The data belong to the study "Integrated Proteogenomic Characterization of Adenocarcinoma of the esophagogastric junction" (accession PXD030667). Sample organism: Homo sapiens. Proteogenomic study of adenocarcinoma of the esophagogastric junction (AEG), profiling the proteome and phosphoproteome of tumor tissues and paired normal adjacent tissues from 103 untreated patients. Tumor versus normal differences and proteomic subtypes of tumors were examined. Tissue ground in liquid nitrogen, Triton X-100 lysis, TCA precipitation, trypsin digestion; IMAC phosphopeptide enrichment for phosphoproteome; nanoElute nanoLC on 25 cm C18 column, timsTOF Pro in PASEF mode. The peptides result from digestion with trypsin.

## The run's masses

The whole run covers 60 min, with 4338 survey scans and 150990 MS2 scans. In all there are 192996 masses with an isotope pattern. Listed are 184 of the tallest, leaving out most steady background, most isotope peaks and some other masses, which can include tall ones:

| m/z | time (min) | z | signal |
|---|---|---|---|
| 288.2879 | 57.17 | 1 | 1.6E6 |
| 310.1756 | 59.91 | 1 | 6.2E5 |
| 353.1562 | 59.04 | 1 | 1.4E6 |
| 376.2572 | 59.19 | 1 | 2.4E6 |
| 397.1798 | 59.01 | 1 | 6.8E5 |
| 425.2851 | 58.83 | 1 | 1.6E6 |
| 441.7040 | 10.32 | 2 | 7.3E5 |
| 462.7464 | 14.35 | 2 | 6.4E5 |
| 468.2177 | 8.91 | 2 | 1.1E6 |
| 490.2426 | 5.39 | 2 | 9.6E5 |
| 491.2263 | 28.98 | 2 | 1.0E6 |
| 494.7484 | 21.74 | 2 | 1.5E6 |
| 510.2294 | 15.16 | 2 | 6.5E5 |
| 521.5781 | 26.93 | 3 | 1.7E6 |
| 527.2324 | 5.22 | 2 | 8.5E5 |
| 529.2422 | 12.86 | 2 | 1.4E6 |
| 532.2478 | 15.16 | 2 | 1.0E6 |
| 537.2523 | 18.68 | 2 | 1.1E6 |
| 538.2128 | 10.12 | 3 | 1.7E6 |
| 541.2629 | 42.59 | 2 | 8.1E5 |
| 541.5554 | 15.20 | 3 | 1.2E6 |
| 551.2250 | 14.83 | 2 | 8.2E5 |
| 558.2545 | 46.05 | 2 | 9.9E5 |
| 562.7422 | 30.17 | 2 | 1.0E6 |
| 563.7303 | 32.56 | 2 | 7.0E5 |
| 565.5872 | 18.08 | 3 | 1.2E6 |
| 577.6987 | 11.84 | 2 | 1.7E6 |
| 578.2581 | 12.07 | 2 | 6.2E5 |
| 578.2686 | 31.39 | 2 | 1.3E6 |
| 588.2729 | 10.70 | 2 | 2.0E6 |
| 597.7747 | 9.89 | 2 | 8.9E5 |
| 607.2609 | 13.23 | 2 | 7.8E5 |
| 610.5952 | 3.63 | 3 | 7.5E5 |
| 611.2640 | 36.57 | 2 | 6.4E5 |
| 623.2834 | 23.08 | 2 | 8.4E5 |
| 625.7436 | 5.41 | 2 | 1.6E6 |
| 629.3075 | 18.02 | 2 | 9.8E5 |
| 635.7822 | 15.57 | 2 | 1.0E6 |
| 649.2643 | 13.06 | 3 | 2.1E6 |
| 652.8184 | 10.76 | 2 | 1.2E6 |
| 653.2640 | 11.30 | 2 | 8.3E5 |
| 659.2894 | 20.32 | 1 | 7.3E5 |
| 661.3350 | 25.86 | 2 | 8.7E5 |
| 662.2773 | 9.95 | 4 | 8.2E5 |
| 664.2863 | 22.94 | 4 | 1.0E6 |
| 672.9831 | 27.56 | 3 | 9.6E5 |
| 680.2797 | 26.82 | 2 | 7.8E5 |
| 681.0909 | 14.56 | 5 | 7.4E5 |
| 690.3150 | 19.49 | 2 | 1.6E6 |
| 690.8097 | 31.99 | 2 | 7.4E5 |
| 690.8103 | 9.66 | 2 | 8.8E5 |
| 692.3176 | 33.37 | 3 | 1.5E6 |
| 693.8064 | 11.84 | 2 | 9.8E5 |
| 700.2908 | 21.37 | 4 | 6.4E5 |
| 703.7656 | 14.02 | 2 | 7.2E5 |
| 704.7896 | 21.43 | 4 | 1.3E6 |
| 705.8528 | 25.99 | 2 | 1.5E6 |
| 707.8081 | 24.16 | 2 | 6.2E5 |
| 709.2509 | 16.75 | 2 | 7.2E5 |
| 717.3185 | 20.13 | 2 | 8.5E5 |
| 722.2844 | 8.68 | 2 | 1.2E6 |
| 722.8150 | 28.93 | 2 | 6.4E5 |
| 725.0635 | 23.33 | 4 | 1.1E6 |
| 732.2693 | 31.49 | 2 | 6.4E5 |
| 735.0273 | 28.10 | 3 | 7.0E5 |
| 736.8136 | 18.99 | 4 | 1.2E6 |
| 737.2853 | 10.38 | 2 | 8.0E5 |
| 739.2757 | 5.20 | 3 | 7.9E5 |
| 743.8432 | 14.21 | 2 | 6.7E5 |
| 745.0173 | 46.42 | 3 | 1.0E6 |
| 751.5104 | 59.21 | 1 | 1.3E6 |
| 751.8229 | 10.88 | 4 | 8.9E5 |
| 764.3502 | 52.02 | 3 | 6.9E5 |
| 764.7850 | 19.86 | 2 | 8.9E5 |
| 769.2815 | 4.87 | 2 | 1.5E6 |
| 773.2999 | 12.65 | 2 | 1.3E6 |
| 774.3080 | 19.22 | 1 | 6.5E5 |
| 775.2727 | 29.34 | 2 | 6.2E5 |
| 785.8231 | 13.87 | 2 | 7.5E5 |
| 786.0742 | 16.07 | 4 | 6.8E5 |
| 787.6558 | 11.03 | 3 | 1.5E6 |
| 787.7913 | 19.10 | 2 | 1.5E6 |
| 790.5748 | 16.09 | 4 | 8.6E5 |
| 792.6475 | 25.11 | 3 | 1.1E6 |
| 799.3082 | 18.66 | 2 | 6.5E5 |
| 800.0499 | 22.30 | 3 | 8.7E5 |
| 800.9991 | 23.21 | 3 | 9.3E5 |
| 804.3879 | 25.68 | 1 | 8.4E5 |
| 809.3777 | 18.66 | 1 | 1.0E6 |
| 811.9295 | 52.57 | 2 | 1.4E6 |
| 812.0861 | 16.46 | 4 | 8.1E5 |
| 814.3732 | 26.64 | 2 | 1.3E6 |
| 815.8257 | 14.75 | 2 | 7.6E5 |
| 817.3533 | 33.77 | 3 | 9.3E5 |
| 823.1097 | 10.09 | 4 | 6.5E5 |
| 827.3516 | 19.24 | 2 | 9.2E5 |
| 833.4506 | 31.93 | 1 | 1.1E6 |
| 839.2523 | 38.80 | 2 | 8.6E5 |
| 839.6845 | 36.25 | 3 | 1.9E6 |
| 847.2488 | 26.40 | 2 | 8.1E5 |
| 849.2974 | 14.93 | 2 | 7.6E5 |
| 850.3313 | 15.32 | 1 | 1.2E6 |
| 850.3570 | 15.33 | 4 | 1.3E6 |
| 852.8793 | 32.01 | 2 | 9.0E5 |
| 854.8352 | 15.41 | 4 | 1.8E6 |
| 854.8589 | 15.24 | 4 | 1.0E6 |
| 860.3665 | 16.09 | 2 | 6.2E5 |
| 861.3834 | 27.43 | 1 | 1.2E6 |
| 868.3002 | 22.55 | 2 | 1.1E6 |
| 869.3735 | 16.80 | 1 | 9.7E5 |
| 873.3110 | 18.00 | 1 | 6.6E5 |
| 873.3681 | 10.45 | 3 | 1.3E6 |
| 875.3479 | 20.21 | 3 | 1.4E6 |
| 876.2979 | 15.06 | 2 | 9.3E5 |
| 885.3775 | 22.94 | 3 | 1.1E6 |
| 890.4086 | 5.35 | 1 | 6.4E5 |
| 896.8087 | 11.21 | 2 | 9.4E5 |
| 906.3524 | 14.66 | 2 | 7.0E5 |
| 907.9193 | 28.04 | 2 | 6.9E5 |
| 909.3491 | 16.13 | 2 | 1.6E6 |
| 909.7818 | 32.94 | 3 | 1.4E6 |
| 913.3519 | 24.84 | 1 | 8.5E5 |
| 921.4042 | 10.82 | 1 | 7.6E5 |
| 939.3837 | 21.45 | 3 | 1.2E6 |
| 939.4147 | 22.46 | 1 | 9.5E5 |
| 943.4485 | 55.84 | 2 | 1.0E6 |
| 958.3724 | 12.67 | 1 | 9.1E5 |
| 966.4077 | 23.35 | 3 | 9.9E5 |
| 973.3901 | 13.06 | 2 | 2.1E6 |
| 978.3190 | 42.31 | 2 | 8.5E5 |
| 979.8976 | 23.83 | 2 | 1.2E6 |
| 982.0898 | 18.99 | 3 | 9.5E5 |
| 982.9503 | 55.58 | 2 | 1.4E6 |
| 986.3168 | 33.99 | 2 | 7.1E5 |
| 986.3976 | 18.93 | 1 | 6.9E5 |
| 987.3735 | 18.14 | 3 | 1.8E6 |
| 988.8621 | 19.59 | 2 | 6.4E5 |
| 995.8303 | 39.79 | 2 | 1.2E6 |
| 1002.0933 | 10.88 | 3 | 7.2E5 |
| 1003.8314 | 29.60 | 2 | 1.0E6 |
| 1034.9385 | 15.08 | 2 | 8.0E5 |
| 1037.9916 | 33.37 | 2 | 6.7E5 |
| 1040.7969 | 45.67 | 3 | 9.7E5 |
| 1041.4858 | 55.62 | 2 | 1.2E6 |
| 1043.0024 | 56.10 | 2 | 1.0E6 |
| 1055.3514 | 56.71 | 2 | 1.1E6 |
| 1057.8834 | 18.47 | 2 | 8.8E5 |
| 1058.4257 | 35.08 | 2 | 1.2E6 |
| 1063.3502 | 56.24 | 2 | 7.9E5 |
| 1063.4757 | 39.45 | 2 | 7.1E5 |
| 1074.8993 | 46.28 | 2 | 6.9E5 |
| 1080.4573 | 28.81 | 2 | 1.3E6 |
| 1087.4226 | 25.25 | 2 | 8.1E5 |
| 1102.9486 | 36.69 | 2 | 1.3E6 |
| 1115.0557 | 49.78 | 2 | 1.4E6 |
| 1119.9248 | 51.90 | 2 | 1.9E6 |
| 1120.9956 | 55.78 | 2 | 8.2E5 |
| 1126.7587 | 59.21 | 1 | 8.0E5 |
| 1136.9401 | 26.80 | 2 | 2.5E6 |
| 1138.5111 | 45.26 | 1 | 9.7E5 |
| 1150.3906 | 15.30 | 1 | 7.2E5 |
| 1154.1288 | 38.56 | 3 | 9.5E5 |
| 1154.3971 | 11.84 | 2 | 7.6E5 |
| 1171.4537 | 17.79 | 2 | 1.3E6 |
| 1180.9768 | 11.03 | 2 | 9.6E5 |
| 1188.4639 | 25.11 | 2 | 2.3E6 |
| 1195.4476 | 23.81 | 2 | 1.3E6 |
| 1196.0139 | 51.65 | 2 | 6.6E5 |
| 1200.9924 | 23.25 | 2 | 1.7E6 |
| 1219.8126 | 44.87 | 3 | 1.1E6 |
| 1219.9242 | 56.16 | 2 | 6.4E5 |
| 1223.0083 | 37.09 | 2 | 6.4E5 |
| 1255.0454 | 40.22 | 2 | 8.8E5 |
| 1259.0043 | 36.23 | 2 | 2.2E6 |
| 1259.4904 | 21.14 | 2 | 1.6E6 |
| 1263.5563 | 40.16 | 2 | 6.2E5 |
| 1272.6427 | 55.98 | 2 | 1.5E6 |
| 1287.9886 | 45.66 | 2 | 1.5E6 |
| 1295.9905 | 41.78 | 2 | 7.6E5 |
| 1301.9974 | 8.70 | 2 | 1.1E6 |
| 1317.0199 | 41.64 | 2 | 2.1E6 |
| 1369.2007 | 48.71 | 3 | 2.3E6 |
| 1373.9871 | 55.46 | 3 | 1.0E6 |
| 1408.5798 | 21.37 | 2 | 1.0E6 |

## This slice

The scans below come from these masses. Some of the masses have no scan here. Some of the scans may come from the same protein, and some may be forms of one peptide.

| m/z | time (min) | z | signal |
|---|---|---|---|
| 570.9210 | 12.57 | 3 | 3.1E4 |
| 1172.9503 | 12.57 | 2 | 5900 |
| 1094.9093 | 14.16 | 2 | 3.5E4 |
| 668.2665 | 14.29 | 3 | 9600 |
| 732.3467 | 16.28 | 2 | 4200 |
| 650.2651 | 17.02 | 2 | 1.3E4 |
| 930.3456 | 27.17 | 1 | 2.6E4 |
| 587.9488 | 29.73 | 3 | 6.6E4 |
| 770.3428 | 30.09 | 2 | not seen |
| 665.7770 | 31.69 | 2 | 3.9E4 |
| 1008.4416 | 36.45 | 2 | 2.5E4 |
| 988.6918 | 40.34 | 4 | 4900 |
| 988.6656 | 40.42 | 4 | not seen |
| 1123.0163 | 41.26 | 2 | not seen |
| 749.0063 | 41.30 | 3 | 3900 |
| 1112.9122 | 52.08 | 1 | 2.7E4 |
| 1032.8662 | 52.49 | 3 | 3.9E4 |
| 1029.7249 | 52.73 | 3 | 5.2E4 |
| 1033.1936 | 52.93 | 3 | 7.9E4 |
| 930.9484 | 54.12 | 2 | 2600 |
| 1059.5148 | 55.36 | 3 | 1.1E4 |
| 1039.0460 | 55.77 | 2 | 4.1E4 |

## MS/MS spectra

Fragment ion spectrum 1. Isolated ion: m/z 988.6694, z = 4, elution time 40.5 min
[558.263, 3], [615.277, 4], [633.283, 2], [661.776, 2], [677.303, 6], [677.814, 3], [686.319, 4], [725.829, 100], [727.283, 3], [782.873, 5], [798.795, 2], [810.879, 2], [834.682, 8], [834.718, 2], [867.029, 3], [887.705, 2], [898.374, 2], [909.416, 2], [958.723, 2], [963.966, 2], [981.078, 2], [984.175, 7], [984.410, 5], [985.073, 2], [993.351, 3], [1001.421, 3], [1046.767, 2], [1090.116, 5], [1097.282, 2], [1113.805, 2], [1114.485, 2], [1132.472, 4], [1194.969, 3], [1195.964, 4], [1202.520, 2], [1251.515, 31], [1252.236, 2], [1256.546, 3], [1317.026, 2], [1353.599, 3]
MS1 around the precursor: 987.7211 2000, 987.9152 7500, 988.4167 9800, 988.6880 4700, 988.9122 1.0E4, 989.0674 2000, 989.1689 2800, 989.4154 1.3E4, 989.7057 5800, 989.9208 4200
Rank 1: NDS[Phospho]EEEERERDEEQEPPPLLPPPGTGEEAGPGGGDR
Match probability: 90%
Not ruled out: none
Source protein: PAX3- and PAX7-binding protein 1 (PAXBP1, Q9Y5B6)
Peak labels: y6 = 558.263, y7 = 615.277, y15^2 = 677.303, y8 = 686.319, y16^2 = 725.829, b20^3 = 834.682, b21^3 = 867.029, precursor-H2O^4 = 984.175, b25^3 = 984.410, y11 = 1001.421, b19^2 = 1194.969, b33^3 = 1202.520, b20^2 = 1251.515, y14 = 1256.546, y15 = 1353.599

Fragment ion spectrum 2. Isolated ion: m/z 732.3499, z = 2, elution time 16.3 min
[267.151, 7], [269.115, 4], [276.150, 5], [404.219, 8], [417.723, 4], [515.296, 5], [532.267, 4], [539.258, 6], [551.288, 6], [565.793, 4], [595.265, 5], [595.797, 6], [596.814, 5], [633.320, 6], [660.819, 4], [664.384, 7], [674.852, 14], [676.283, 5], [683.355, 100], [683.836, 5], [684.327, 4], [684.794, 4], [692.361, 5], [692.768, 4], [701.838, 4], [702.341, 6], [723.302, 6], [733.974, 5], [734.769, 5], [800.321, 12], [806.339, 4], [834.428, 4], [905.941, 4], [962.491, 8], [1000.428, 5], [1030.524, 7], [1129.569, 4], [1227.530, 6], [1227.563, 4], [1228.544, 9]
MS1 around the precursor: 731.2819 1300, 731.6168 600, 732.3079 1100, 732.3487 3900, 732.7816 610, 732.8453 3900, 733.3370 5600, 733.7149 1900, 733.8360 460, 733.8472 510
Rank 1: HVVQSIS[Phospho]TQQEK
Match probability: 95%
Not ruled out: none
Source protein: ATP synthase peripheral stalk subunit b, mitochondrial (ATP5PB, P24539)
Peak labels: y2 = 276.150, y3 = 404.219, b8-H3PO4^2 = 417.723, y4 = 532.267, b5 = 551.288, y5 = 633.320, b6 = 664.384, precursor-H3PO4^2 = 683.355, y6-H3PO4 = 702.341, y6 = 800.321, b9-H3PO4 = 962.491, y8 = 1000.428, y9-H3PO4 = 1030.524, y10-H3PO4 = 1129.569, y10 = 1227.563

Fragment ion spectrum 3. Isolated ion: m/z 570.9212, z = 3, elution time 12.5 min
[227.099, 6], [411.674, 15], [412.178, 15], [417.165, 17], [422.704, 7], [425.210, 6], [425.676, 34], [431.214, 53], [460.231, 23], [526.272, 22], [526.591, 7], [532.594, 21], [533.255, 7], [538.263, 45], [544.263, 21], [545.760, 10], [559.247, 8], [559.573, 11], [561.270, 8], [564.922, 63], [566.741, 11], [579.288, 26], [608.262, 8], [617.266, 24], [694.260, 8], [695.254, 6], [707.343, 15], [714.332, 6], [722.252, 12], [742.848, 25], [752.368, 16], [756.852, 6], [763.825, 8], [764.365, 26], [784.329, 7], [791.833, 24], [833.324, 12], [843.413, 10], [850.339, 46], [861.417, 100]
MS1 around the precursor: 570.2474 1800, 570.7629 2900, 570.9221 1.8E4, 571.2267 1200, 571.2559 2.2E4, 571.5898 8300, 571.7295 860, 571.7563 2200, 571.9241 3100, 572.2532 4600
Rank 1: none found

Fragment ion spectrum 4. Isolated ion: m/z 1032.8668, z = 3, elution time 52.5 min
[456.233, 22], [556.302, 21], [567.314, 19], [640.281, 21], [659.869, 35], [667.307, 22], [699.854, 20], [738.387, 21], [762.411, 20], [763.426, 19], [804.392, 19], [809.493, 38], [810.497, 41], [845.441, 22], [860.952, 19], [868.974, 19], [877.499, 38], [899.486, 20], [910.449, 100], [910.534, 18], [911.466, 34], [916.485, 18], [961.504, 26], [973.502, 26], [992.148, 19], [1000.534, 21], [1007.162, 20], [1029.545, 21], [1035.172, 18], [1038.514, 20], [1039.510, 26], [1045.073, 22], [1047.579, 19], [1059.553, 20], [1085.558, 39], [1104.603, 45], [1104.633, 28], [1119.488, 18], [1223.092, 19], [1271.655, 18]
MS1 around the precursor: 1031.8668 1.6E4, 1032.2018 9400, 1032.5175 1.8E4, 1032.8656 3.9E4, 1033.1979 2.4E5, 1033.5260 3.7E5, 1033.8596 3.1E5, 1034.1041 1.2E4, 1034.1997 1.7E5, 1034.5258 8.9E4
Rank 1: GLLAQGLRPES[Phospho]PPPAGPLLNGAPAGESPQPK
Match probability: 90%
Not ruled out: none
Source protein: Protein Niban 2 (NIBAN2, Q96TA1)
Peak labels: y5 = 556.302, y15^2 = 738.387, b16-H3PO4^2 = 762.411, b8 = 809.493, y19^2 = 899.486, y9 = 910.449, b18^2 = 916.485, y11 = 1038.514, y11 13C = 1039.510, b22-H3PO4^2 = 1045.073, b22-NH3^2 = 1085.558, b11-H3PO4 = 1104.603

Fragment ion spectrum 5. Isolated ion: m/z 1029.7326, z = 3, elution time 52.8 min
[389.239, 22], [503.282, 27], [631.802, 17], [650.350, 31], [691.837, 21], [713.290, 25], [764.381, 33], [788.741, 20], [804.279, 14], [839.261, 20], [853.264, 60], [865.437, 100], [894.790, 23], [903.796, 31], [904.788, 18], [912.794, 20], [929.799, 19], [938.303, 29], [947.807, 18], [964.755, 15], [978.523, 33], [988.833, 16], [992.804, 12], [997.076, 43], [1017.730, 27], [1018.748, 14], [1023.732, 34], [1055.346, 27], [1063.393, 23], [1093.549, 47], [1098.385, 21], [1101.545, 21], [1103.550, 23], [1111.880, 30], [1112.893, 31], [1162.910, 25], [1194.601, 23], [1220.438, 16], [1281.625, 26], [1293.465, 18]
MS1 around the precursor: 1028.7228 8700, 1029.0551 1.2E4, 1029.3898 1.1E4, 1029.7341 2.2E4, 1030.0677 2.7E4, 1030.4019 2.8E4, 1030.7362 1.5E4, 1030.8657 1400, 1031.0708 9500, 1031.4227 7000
Rank 1: M[Oxidation]ADHLEGLS[Phospho]S[Phospho]DDEETSTDITNFNLEK
Match probability: 85%
Not ruled out: something unlisted [15%]
Source protein: PAX3- and PAX7-binding protein 1 (PAXBP1, Q9Y5B6)
Peak labels: y3 = 389.239, y4 = 503.282, y5 = 650.350, y12^2 = 691.837, b6 = 713.290, y6 = 764.381, b13^2 = 788.741, b14-H3PO4^2 = 804.279, b14^2 = 853.264, y7 = 865.437, b15-H2O^2 = 894.790, b15^2 = 903.796, b16-H2O^2 = 938.303, y8 = 978.523, b17-H2O^2 = 988.833, precursor-H3PO4^3 = 997.076, precursor-H2O^3 = 1023.732, b18^2 = 1055.346, y9 = 1093.549, b19^2 = 1111.880, y10 = 1194.601, y11 = 1281.625

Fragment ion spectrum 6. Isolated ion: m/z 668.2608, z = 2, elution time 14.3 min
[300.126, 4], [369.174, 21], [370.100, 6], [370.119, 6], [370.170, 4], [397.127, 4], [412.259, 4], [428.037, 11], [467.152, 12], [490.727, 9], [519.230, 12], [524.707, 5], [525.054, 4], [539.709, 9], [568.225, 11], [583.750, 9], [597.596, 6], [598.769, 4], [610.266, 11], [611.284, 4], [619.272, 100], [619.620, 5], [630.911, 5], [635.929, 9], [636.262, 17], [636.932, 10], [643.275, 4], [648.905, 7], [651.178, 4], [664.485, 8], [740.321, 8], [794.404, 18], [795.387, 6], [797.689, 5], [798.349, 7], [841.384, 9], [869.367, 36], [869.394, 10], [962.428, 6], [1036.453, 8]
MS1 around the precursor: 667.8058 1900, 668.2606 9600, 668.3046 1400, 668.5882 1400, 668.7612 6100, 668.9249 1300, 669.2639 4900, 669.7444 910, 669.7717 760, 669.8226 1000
Rank 1: AEGPGRGDEPS[Phospho]PS
Match probability: 60%
Not ruled out: AEGPGRGDEPSPS[Phospho] [35%]
Source protein: ATPase family AAA domain-containing protein 3A (ATAD3A, Q9NVI7)
Peak labels (first sequence): y4-H3PO4 = 369.174, y3 = 370.100, y4 = 467.152, y10-H3PO4^2 = 490.727, y11-H3PO4^2 = 519.230, y10^2 = 539.709, y11^2 = 568.225, y12-H3PO4^2 = 583.750, precursor-H3PO4^2 = 619.272, b8 = 740.321, b9 = 869.367

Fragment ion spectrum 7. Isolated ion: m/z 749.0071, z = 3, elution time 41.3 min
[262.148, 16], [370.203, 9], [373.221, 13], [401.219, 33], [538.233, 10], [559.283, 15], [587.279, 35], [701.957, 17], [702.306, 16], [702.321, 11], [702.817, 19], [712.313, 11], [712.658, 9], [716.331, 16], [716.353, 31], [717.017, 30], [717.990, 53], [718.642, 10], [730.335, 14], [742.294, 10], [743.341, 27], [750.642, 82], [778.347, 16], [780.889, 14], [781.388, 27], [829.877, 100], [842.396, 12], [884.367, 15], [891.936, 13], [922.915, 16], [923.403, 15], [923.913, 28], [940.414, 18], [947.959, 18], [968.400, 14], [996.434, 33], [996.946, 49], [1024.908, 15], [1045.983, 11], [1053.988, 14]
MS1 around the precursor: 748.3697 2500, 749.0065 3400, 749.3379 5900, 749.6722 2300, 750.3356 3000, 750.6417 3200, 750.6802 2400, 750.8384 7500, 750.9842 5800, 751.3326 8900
Rank 1: GPVFGEPSAPPHTSGVS[Phospho]LGESR
Match probability: 65%
Not ruled out: GPVFGEPSAPPHTS[Phospho]GVSLGESR [15%]; something unlisted [20%]
Source protein: Single Ig IL-1-related receptor (SIGIRR, Q6IA17), if the peptide is right
Peak labels (first sequence): y2 = 262.148, a4 = 373.221, b4 = 401.219, a6 = 559.283, b6 = 587.279, y13^2 = 702.321, precursor-H3PO4^3 = 716.353, precursor-NH3^3 = 743.341, y16-H3PO4^2 = 780.889, y16^2 = 829.877, b9 = 842.396, y18^2 = 922.915, y19^2 = 996.434, y20^2 = 1045.983

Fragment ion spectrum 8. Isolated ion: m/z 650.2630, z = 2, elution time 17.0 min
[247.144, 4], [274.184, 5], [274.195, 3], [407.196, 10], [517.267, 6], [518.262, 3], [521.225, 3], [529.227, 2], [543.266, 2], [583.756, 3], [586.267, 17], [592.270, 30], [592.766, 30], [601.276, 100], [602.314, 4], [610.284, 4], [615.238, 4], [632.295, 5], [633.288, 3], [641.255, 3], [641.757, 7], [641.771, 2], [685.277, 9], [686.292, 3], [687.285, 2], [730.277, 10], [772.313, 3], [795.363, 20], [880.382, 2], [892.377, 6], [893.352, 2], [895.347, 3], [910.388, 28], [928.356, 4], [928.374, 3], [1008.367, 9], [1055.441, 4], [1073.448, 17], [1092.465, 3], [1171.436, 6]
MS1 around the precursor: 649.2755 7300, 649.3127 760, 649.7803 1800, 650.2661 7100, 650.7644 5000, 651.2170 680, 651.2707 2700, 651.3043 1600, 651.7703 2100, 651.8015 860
Rank 1: KYDYDSSS[Phospho]VR
Match probability: 65%
Not ruled out: KYDYDSS[Phospho]SVR [30%]
Source protein: Protein Niban 2 (NIBAN2, Q96TA1)
Peak labels (first sequence): y2 = 274.184, b3 = 407.196, y5-H3PO4 = 517.267, precursor-H3PO4^2 = 601.276, y5 = 615.238, y6-H3PO4 = 632.295, precursor-H2O^2 = 641.255, precursor-NH3^2 = 641.757, b5 = 685.277, y6 = 730.277, b6 = 772.313, y7-H3PO4 = 795.363, y7 = 893.352, y8-H3PO4 = 910.388, b8-H3PO4 = 928.374, y8 = 1008.367, y9-H3PO4 = 1073.448, y9 = 1171.436

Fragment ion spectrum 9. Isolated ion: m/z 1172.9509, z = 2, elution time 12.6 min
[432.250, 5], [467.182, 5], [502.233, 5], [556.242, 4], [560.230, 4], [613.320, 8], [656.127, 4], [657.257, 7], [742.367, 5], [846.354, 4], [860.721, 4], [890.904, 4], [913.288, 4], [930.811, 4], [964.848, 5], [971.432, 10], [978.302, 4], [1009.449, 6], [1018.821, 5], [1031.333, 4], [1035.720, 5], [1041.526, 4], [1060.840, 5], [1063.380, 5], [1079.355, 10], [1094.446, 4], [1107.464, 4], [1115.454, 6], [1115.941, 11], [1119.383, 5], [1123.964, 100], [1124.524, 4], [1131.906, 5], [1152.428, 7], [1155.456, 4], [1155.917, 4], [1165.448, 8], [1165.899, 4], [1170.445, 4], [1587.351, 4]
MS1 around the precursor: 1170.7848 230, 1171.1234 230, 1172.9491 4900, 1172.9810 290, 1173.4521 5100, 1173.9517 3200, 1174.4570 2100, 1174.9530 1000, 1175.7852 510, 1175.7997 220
Rank 1: LVREDENDAS[Phospho]DDEDDDEKR
Match probability: 60%
Not ruled out: something unlisted [40%]
Source protein: PAX3- and PAX7-binding protein 1 (PAXBP1, Q9Y5B6), if the peptide is right
Peak labels: y3 = 432.250, b5 = 613.320, b6 = 742.367, b8 = 971.432, precursor-H3PO4^2 = 1123.964

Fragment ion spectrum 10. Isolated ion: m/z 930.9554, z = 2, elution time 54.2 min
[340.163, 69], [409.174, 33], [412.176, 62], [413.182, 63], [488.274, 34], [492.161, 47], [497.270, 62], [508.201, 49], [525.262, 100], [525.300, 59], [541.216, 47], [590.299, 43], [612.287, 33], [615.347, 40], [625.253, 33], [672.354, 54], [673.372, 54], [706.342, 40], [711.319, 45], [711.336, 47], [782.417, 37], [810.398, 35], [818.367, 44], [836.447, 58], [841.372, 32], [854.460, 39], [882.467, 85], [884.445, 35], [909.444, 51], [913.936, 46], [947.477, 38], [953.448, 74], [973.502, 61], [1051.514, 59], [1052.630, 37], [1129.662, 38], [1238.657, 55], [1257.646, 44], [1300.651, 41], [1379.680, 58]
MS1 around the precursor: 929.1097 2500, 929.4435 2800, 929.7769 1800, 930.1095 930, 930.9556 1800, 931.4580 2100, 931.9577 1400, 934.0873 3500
Rank 1: PQDALEGVVLS[Phospho]PSLEAR
Match probability: 85%
Not ruled out: something unlisted [15%]
Source protein: ATPase family AAA domain-containing protein 3A (ATAD3A, Q9NVI7)
Peak labels: b4 = 412.176, y4 = 488.274, a5 = 497.270, b5 = 525.262, y6 = 672.354, b7 = 711.336, b8 = 810.398, y8-H3PO4 = 854.460, b9 = 909.444, y9 = 1051.514, y10-H3PO4 = 1052.630, y12-H3PO4 = 1238.657

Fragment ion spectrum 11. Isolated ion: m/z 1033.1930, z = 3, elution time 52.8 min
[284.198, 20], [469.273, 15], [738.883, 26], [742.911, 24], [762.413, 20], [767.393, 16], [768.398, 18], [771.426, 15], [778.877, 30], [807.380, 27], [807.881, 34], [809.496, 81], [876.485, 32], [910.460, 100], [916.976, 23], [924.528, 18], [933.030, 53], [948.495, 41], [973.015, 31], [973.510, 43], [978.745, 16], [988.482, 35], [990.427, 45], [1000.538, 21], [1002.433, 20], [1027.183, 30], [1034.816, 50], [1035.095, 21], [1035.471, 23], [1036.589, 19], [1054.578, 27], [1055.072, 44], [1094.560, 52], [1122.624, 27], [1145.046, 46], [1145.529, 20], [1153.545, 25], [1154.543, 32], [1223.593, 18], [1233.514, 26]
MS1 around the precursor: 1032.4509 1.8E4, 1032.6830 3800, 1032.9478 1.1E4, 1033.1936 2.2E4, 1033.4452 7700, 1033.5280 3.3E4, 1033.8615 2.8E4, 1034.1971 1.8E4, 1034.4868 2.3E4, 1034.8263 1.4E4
Rank 1: GLLAQGLRPESPPPAGPLLN[Deamidated]GAPAGES[Phospho]PQPK
Match probability: 90%
Not ruled out: none
Source protein: Protein Niban 2 (NIBAN2, Q96TA1)
Peak labels: b3 = 284.198, y4 = 469.273, b15^2 = 742.911, b16-H2O^2 = 762.413, b16^2 = 771.426, y15^2 = 778.877, y16^2 = 807.380, y16^2 13C = 807.881, b8 = 809.496, b18^2 = 876.485, b19-NH3^2 = 924.528, b19^2 = 933.030, y20^2 = 988.482, y9 = 990.427, precursor-H3PO4^3 = 1000.538, precursor-H2O^3 = 1027.183, b22^2 = 1054.578, b22^2 13C = 1055.072, b11 = 1122.624, y23^2 = 1145.046, y12 = 1233.514

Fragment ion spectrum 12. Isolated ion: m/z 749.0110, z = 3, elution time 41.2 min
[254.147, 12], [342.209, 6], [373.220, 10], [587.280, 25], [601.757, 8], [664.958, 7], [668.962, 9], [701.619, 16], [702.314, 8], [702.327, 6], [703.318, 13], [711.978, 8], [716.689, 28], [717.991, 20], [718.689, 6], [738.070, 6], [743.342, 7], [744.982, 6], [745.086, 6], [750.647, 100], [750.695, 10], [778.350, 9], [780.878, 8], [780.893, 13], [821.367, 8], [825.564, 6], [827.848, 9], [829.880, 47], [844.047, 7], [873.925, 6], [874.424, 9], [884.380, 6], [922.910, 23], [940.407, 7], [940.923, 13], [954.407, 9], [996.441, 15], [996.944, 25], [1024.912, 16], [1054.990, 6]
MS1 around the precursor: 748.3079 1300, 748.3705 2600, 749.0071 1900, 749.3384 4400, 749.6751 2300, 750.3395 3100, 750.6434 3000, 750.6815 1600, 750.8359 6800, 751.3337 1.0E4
Rank 1: GPVFGEPSAPPHTSGVS[Phospho]LGESR
Match probability: 40%
Not ruled out: GPVFGEPSAPPHTSGVSLGES[Phospho]R [15%]; something unlisted [45%]
Source protein: Single Ig IL-1-related receptor (SIGIRR, Q6IA17), if the peptide is right
Peak labels (first sequence): b3 = 254.147, b6 = 587.280, y13^2 = 702.314, precursor-NH3^3 = 743.342, y16-H3PO4^2 = 780.893, y16-NH3^2 = 821.367, y16^2 = 829.880, y18-H3PO4^2 = 873.925, y18-H3PO4^2 13C = 874.424, y8 = 884.380, y18^2 = 922.910, y19^2 = 996.441, y19^2 13C = 996.944

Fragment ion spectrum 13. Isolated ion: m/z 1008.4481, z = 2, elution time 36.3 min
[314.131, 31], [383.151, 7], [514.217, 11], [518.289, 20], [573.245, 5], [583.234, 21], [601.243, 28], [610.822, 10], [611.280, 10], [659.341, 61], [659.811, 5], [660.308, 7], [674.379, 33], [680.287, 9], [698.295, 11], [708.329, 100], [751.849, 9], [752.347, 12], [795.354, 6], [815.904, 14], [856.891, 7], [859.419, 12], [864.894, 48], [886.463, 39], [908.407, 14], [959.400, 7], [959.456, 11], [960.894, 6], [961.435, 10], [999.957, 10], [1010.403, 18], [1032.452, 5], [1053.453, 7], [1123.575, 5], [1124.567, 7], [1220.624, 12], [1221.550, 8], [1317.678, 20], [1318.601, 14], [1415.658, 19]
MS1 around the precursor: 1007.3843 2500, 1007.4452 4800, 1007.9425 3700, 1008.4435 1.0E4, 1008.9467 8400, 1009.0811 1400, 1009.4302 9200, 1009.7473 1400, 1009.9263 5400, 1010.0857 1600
Rank 1: EASPESPPPAS[Phospho]PDGVTEIR
Match probability: 99%
Not ruled out: none
Source protein: Protein Niban 2 (NIBAN2, Q96TA1)
Peak labels: b5 = 514.217, y4 = 518.289, b6-H2O = 583.234, b6 = 601.243, y12-H3PO4^2 = 610.822, y11^2 = 611.280, y13-H3PO4^2 = 659.341, y12^2 = 659.811, y12^2 13C = 660.308, y6 = 674.379, b7-H2O = 680.287, b7 = 698.295, y13^2 = 708.329, y14^2 = 751.849, y14^2 13C = 752.347, b8 = 795.354, y16-H3PO4^2 = 815.904, y17-H3PO4^2 = 859.419, y16^2 = 864.894, y8 = 886.463, y17^2 = 908.407, precursor-H3PO4^2 = 959.456, precursor-NH3^2 = 999.957, b11-H3PO4 = 1032.452, y9 = 1053.453, y11-H3PO4 = 1123.575, y12-H3PO4 = 1220.624, y11 = 1221.550, y13-H3PO4 = 1317.678, y12 = 1318.601, y13 = 1415.658

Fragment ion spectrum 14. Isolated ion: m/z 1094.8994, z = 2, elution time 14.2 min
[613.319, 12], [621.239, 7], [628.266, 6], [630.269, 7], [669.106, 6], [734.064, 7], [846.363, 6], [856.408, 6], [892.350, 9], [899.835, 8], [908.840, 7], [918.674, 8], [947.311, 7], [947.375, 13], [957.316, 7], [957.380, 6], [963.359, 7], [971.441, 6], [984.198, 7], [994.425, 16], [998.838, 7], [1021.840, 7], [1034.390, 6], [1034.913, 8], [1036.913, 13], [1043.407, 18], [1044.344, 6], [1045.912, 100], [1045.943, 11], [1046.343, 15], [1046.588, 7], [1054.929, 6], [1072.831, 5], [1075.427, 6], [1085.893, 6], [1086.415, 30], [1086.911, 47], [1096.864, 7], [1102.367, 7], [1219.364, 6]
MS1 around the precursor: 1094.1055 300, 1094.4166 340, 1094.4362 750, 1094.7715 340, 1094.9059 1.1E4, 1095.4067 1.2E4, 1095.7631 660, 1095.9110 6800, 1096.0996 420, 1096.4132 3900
Rank 1: LVREDENDAS[Phospho]DDEDDDEK
Match probability: 90%
Not ruled out: none
Source protein: PAX3- and PAX7-binding protein 1 (PAXBP1, Q9Y5B6)
Peak labels: b5 = 613.319, y5 = 621.239, b7 = 856.408, b15^2 = 899.835, b16^2 = 957.316, b8 = 971.441, b17^2 = 1021.840, precursor-H3PO4^2 = 1045.912, precursor-H2O^2 = 1085.893

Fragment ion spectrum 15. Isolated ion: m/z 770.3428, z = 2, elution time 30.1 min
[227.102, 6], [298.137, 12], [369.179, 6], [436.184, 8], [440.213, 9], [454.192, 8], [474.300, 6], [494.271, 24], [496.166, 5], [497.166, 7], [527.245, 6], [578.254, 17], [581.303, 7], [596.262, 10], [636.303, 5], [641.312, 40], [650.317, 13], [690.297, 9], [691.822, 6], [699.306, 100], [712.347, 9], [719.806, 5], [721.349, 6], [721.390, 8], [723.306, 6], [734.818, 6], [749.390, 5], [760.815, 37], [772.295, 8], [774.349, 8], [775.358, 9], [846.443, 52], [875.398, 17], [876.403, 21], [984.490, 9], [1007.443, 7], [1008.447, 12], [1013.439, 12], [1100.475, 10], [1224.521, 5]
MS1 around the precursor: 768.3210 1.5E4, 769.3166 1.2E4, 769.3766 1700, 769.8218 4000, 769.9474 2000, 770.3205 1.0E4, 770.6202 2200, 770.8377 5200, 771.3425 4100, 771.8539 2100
Rank 1: AAPEASS[Phospho]PPASPLQH
Match probability: 99%
Not ruled out: none
Source protein: Protein Niban 2 (NIBAN2, Q96TA1)
Peak labels: internal PE = 227.102, internal APE = 298.137, b4 = 369.179, b5 = 440.213, y4 = 494.271, b6 = 527.245, y5 = 581.303, b7-H3PO4 = 596.262, y13-H3PO4^2 = 650.317, y13-H2O^2 = 690.297, y13^2 = 699.306, precursor-H3PO4^2 = 721.349, y14^2 = 734.818, y7 = 749.390, y8 = 846.443, y9 = 1013.439, y10 = 1100.475

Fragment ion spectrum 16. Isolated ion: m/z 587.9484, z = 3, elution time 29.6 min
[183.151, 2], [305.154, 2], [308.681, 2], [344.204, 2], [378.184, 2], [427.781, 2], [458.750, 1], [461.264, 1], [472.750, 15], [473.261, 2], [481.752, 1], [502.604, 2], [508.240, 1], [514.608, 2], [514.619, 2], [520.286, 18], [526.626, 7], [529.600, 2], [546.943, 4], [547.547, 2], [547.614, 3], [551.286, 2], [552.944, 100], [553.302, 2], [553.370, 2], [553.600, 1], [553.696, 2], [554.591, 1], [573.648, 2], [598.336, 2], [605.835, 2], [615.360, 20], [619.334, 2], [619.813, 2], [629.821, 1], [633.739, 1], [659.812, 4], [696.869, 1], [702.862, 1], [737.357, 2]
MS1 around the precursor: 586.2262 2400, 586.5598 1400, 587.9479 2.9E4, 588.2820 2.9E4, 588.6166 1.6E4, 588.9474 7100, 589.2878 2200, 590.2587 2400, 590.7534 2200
Rank 1: unassigned

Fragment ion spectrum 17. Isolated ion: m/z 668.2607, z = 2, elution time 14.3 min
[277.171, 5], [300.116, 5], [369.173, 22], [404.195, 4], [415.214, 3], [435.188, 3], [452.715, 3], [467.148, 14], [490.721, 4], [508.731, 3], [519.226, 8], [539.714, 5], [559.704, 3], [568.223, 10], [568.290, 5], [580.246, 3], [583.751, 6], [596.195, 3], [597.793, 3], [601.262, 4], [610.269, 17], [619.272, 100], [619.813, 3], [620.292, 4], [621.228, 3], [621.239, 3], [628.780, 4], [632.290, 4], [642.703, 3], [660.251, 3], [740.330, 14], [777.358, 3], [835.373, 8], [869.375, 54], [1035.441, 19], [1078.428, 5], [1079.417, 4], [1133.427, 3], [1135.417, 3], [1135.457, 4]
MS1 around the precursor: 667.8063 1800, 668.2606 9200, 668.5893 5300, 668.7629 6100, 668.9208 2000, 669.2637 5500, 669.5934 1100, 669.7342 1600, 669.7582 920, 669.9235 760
Rank 1: AEGPGRGDEPS[Phospho]PS
Match probability: 98%
Not ruled out: none
Source protein: ATPase family AAA domain-containing protein 3A (ATAD3A, Q9NVI7)
Peak labels: y4-H3PO4 = 369.173, b9^2 = 435.188, y4 = 467.148, y10-H3PO4^2 = 490.721, y11-H3PO4^2 = 519.226, y10^2 = 539.714, y11-NH3^2 = 559.704, y11^2 = 568.223, b6 = 568.290, y12-H3PO4^2 = 583.751, y5 = 596.195, precursor-H3PO4^2 = 619.272, b8 = 740.330, b9 = 869.375, b11-H3PO4 = 1035.441, y10 = 1078.428, b11 = 1133.427, y11 = 1135.457

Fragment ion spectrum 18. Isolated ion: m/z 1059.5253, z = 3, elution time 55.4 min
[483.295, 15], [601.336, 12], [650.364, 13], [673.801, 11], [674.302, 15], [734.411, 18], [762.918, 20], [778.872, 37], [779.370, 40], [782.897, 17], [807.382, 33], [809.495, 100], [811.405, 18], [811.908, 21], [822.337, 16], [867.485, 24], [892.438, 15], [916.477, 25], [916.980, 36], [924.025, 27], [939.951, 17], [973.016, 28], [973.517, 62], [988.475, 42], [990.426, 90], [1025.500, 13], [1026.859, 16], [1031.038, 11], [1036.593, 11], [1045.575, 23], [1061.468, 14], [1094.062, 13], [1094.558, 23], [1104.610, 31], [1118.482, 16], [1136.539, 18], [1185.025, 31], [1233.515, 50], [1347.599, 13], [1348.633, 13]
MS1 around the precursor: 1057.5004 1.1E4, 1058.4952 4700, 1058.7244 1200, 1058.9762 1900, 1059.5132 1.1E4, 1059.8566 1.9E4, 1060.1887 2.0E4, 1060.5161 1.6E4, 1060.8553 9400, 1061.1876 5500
Against scan 4, the neutral mass is about 79.98 Da heavier. Recurring here: that scan's b8 and b18^2. Shifted by that mass: that scan's y9 to 990.426, y11 to 1118.482.
Rank 1: GLLAQGLRPES[Phospho]PPPAGPLLNGAPAGES[Phospho]PQPK
Match probability: 90%
Not ruled out: none
Source protein: Protein Niban 2 (NIBAN2, Q96TA1)
Peak labels: b5 = 483.295, b12-H3PO4^2 = 601.336, b15^2 = 782.897, b8 = 809.495, b16^2 = 811.405, b16^2 13C = 811.908, y7 = 822.337, b18-H3PO4^2 = 867.485, y9-H3PO4 = 892.438, b18^2 = 916.477, b18^2 13C = 916.980, b19-H3PO4^2 = 924.025, b19^2 = 973.016, b19^2 13C = 973.517, y9 = 990.426, precursor-H3PO4^3 = 1026.859, y10 = 1061.468, b22^2 = 1094.062, b22^2 13C = 1094.558, b11-H3PO4 = 1104.610, y11 = 1118.482

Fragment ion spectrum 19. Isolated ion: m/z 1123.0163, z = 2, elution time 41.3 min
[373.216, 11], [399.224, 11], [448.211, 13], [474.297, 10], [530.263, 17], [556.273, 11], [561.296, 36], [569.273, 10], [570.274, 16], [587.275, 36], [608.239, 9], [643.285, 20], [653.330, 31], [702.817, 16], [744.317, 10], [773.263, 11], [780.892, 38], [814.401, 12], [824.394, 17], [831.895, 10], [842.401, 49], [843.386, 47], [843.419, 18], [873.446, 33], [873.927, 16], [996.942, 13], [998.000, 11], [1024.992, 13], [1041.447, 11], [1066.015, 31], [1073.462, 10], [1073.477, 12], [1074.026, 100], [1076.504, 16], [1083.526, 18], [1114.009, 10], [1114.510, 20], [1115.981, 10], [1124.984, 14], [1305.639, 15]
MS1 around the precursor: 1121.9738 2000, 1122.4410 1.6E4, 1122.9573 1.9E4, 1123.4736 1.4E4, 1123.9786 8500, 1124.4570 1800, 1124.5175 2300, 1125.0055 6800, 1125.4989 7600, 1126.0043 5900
Rank 1: GPVFGEPSAPPHTSGVS[Phospho]LGESR
Match probability: 50%
Not ruled out: GPVFGEPSAPPHTS[Phospho]GVSLGESR [30%]; GPVFGEPSAPPHT[Phospho]SGVSLGESR [5%]; something unlisted [15%]
Source protein: Single Ig IL-1-related receptor (SIGIRR, Q6IA17)
Peak labels (first sequence): y4 = 448.211, internal PVFGE = 530.263, y11-H3PO4^2 = 556.273, y5 = 561.296, b6-H2O = 569.273, b6 = 587.275, y13-H3PO4^2 = 653.330, y16-H3PO4^2 = 780.892, b9-H2O = 824.394, b9 = 842.401, y9-H3PO4 = 873.446, y18-H3PO4^2 = 873.927, precursor-H3PO4^2 = 1074.026, precursor-H2O^2 = 1114.009, precursor-NH3^2 = 1114.510, y13-H3PO4 = 1305.639

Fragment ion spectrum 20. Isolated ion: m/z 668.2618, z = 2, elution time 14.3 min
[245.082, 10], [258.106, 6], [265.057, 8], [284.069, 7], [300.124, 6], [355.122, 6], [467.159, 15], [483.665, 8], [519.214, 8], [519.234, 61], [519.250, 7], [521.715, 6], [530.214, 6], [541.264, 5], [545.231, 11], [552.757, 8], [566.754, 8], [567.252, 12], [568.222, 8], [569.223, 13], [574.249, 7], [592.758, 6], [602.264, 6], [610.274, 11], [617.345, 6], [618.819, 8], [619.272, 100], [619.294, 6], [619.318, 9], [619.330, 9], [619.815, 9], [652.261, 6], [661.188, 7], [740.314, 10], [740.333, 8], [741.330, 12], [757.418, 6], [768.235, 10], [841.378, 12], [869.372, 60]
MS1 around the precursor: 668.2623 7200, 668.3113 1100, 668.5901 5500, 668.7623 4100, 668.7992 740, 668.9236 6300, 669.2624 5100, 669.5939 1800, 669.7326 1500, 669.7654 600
The same precursor as scan 17 and at about the same time. Recurring here: scan 17's b8, b9, y4 and y11^2.
Rank 1: AEGPGRGDEPS[Phospho]PS
Match probability: 65%
Not ruled out: AEGPGRGDEPSPS[Phospho] [30%]
Source protein: ATPase family AAA domain-containing protein 3A (ATAD3A, Q9NVI7)
Peak labels (first sequence): b3 = 258.106, internal PS[Phospho] = 265.057, y4 = 467.159, y11-H3PO4^2 = 519.234, b12-H3PO4^2 = 566.754, y11^2 = 568.222, precursor-H3PO4^2 = 619.272, b8 = 740.333, y7 = 768.235, a9 = 841.378, b9 = 869.372

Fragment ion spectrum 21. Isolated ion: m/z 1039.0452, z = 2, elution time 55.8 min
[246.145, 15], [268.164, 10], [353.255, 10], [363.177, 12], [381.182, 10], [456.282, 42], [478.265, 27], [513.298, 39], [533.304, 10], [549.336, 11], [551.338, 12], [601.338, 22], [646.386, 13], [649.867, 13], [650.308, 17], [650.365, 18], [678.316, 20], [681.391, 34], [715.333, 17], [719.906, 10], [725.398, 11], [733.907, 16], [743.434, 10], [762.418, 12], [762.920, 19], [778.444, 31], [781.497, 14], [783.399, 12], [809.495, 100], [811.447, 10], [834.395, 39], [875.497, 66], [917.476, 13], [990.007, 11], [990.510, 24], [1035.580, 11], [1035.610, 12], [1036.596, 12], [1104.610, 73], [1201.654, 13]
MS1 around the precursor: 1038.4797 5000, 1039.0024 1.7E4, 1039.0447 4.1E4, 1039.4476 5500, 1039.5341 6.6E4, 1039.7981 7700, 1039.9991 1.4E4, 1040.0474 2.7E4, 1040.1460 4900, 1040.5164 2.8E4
Rank 1: GLLAQGLRPES[Phospho]PPPAGPLLN
Match probability: 90%
Not ruled out: none
Source protein: Protein Niban 2 (NIBAN2, Q96TA1)
Peak labels: y2 = 246.145, internal GPL = 268.164, y4 = 456.282, y5 = 513.298, internal PPAGPL = 533.304, internal PAGPLL = 549.336, b12-H3PO4^2 = 601.338, b13-H3PO4^2 = 649.867, b13-H3PO4^2 13C = 650.365, y7 = 681.391, b15-H3PO4^2 = 733.907, b16-H3PO4^2 = 762.418, b16-H3PO4^2 13C = 762.920, y8 = 778.444, a8 = 781.497, b8 = 809.495, y9 = 875.497, b10 = 1035.580, b11-H3PO4 = 1104.610, b12-H3PO4 = 1201.654

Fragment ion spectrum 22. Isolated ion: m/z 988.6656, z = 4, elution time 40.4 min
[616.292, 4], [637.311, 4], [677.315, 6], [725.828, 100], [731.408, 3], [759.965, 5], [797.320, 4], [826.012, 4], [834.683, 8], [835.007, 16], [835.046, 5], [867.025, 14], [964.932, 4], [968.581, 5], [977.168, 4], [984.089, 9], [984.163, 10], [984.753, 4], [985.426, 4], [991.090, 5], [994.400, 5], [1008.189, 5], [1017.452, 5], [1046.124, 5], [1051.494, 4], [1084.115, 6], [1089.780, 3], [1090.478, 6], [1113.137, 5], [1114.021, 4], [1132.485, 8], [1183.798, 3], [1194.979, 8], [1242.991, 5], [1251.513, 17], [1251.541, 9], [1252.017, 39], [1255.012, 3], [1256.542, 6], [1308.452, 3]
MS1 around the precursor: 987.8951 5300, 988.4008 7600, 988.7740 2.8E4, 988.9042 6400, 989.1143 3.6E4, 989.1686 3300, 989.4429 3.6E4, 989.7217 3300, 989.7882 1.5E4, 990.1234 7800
Same precursor as scan 1 and at about the same time. Recurring here: that scan's b19^2, b20^2, b20^3, b21^3, y14, y15^2 and y16^2.
Rank 1: NDS[Phospho]EEEERERDEEQEPPPLLPPPGTGEEAGPGGGDR
Match probability: 60%
Not ruled out: something unlisted [40%]
Source protein: PAX3- and PAX7-binding protein 1 (PAXBP1, Q9Y5B6), if the peptide is right
Peak labels: y15^2 = 677.315, y16^2 = 725.828, b20^3 = 834.683, b21^3 = 867.025, precursor-H2O^4 = 984.163, b29^3 = 1113.137, b19^2 = 1194.979, b20-NH3^2 = 1242.991, b20^2 = 1251.513, b20^2 13C = 1252.017, y14 = 1256.542

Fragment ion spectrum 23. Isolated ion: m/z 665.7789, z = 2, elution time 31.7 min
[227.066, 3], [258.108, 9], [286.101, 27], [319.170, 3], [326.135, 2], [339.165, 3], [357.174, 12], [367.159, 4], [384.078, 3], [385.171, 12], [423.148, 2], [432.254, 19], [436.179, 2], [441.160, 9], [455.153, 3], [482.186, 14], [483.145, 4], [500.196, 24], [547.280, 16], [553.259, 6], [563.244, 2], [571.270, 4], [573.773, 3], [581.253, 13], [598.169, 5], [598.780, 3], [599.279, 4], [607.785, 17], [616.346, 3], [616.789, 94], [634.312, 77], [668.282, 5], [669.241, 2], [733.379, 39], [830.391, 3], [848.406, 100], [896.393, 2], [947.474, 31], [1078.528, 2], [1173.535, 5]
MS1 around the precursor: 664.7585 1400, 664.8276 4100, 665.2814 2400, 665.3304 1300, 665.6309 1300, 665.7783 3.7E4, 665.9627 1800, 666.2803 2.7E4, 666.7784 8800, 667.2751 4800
Rank 1: SS[Phospho]EVDVSDLGSR
Match probability: 65%
Not ruled out: S[Phospho]SEVDVSDLGSR [30%]
Source protein: Single Ig IL-1-related receptor (SIGIRR, Q6IA17)
Peak labels (first sequence): b3-H3PO4 = 286.101, y3 = 319.170, b3 = 384.078, b4-H3PO4 = 385.171, y4 = 432.254, a4 = 455.153, b4 = 483.145, b5-H3PO4 = 500.196, y5 = 547.280, b5 = 598.169, precursor-H3PO4^2 = 616.789, y6 = 634.312, y7 = 733.379, y8-H2O = 830.391, y8 = 848.406, y9 = 947.474

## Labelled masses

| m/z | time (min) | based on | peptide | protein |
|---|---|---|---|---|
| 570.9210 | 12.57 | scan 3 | unassigned | - |
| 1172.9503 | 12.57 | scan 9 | LVREDENDAS[Phospho]DDEDDDEKR (uncertain) | PAXBP1, if the peptide is right |
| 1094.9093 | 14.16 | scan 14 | LVREDENDAS[Phospho]DDEDDDEK | PAXBP1 |
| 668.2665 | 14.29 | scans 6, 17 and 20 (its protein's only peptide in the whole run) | AEGPGRGDEPS[Phospho]PS | ATAD3A (rests on one peptide) |
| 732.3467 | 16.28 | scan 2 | HVVQSIS[Phospho]TQQEK | ATP5PB |
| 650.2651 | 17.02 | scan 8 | KYDYDSSS[Phospho]VR (site uncertain) | NIBAN2 |
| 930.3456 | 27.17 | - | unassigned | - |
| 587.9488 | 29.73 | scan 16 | unassigned | - |
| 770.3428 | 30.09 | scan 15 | AAPEASS[Phospho]PPASPLQH | NIBAN2 |
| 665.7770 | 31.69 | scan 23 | SS[Phospho]EVDVSDLGSR (site uncertain) | SIGIRR |
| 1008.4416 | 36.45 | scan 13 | EASPESPPPAS[Phospho]PDGVTEIR | NIBAN2 |
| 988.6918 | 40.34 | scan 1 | NDS[Phospho]EEEERERDEEQEPPPLLPPPGTGEEAGPGGGDR | PAXBP1 |
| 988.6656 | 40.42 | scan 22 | NDS[Phospho]EEEERERDEEQEPPPLLPPPGTGEEAGPGGGDR (uncertain) | PAXBP1, if the peptide is right |
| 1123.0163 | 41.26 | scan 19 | GPVFGEPSAPPHTSGVS[Phospho]LGESR (site uncertain) | SIGIRR |
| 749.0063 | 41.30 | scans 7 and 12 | GPVFGEPSAPPHTSGVS[Phospho]LGESR (uncertain) | SIGIRR, if the peptide is right |
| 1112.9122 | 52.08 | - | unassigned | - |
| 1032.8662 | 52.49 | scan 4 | GLLAQGLRPES[Phospho]PPPAGPLLNGAPAGESPQPK | NIBAN2 |
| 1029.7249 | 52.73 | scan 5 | M[Oxidation]ADHLEGLS[Phospho]S[Phospho]DDEETSTDITNFNLEK | PAXBP1 |
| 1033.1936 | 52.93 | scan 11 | GLLAQGLRPESPPPAGPLLN[Deamidated]GAPAGES[Phospho]PQPK | NIBAN2 |
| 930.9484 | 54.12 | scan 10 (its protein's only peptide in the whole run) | PQDALEGVVLS[Phospho]PSLEAR | ATAD3A (rests on one peptide) |
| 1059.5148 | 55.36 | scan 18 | GLLAQGLRPES[Phospho]PPPAGPLLNGAPAGES[Phospho]PQPK | NIBAN2 |
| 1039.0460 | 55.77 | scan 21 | GLLAQGLRPES[Phospho]PPPAGPLLN | NIBAN2 |

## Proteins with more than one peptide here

- Scans 1, 5 and 14: 3 peptides of PAX3- and PAX7-binding protein 1 (PAXBP1, Q9Y5B6). These scans cover residues 14-49, 253-270 and 549-574 of its 917 residues. Scans 9 and 22 may belong here too.
- Scans 4, 8, 11, 13, 15, 18 and 21: 5 peptides of Protein Niban 2 (NIBAN2, Q96TA1). These scans cover residues 479-488 and 636-700 of its 746 residues.
- Scans 6, 10, 17 and 20: 2 peptides of ATPase family AAA domain-containing protein 3A (ATAD3A, Q9NVI7). These scans cover residues 311-327 and 574-586 of its 586 residues.
- Scans 19 and 23: 2 peptides of Single Ig IL-1-related receptor (SIGIRR, Q6IA17). These scans cover residues 360-393 of its 410 residues. Scans 7 and 12 may belong here too.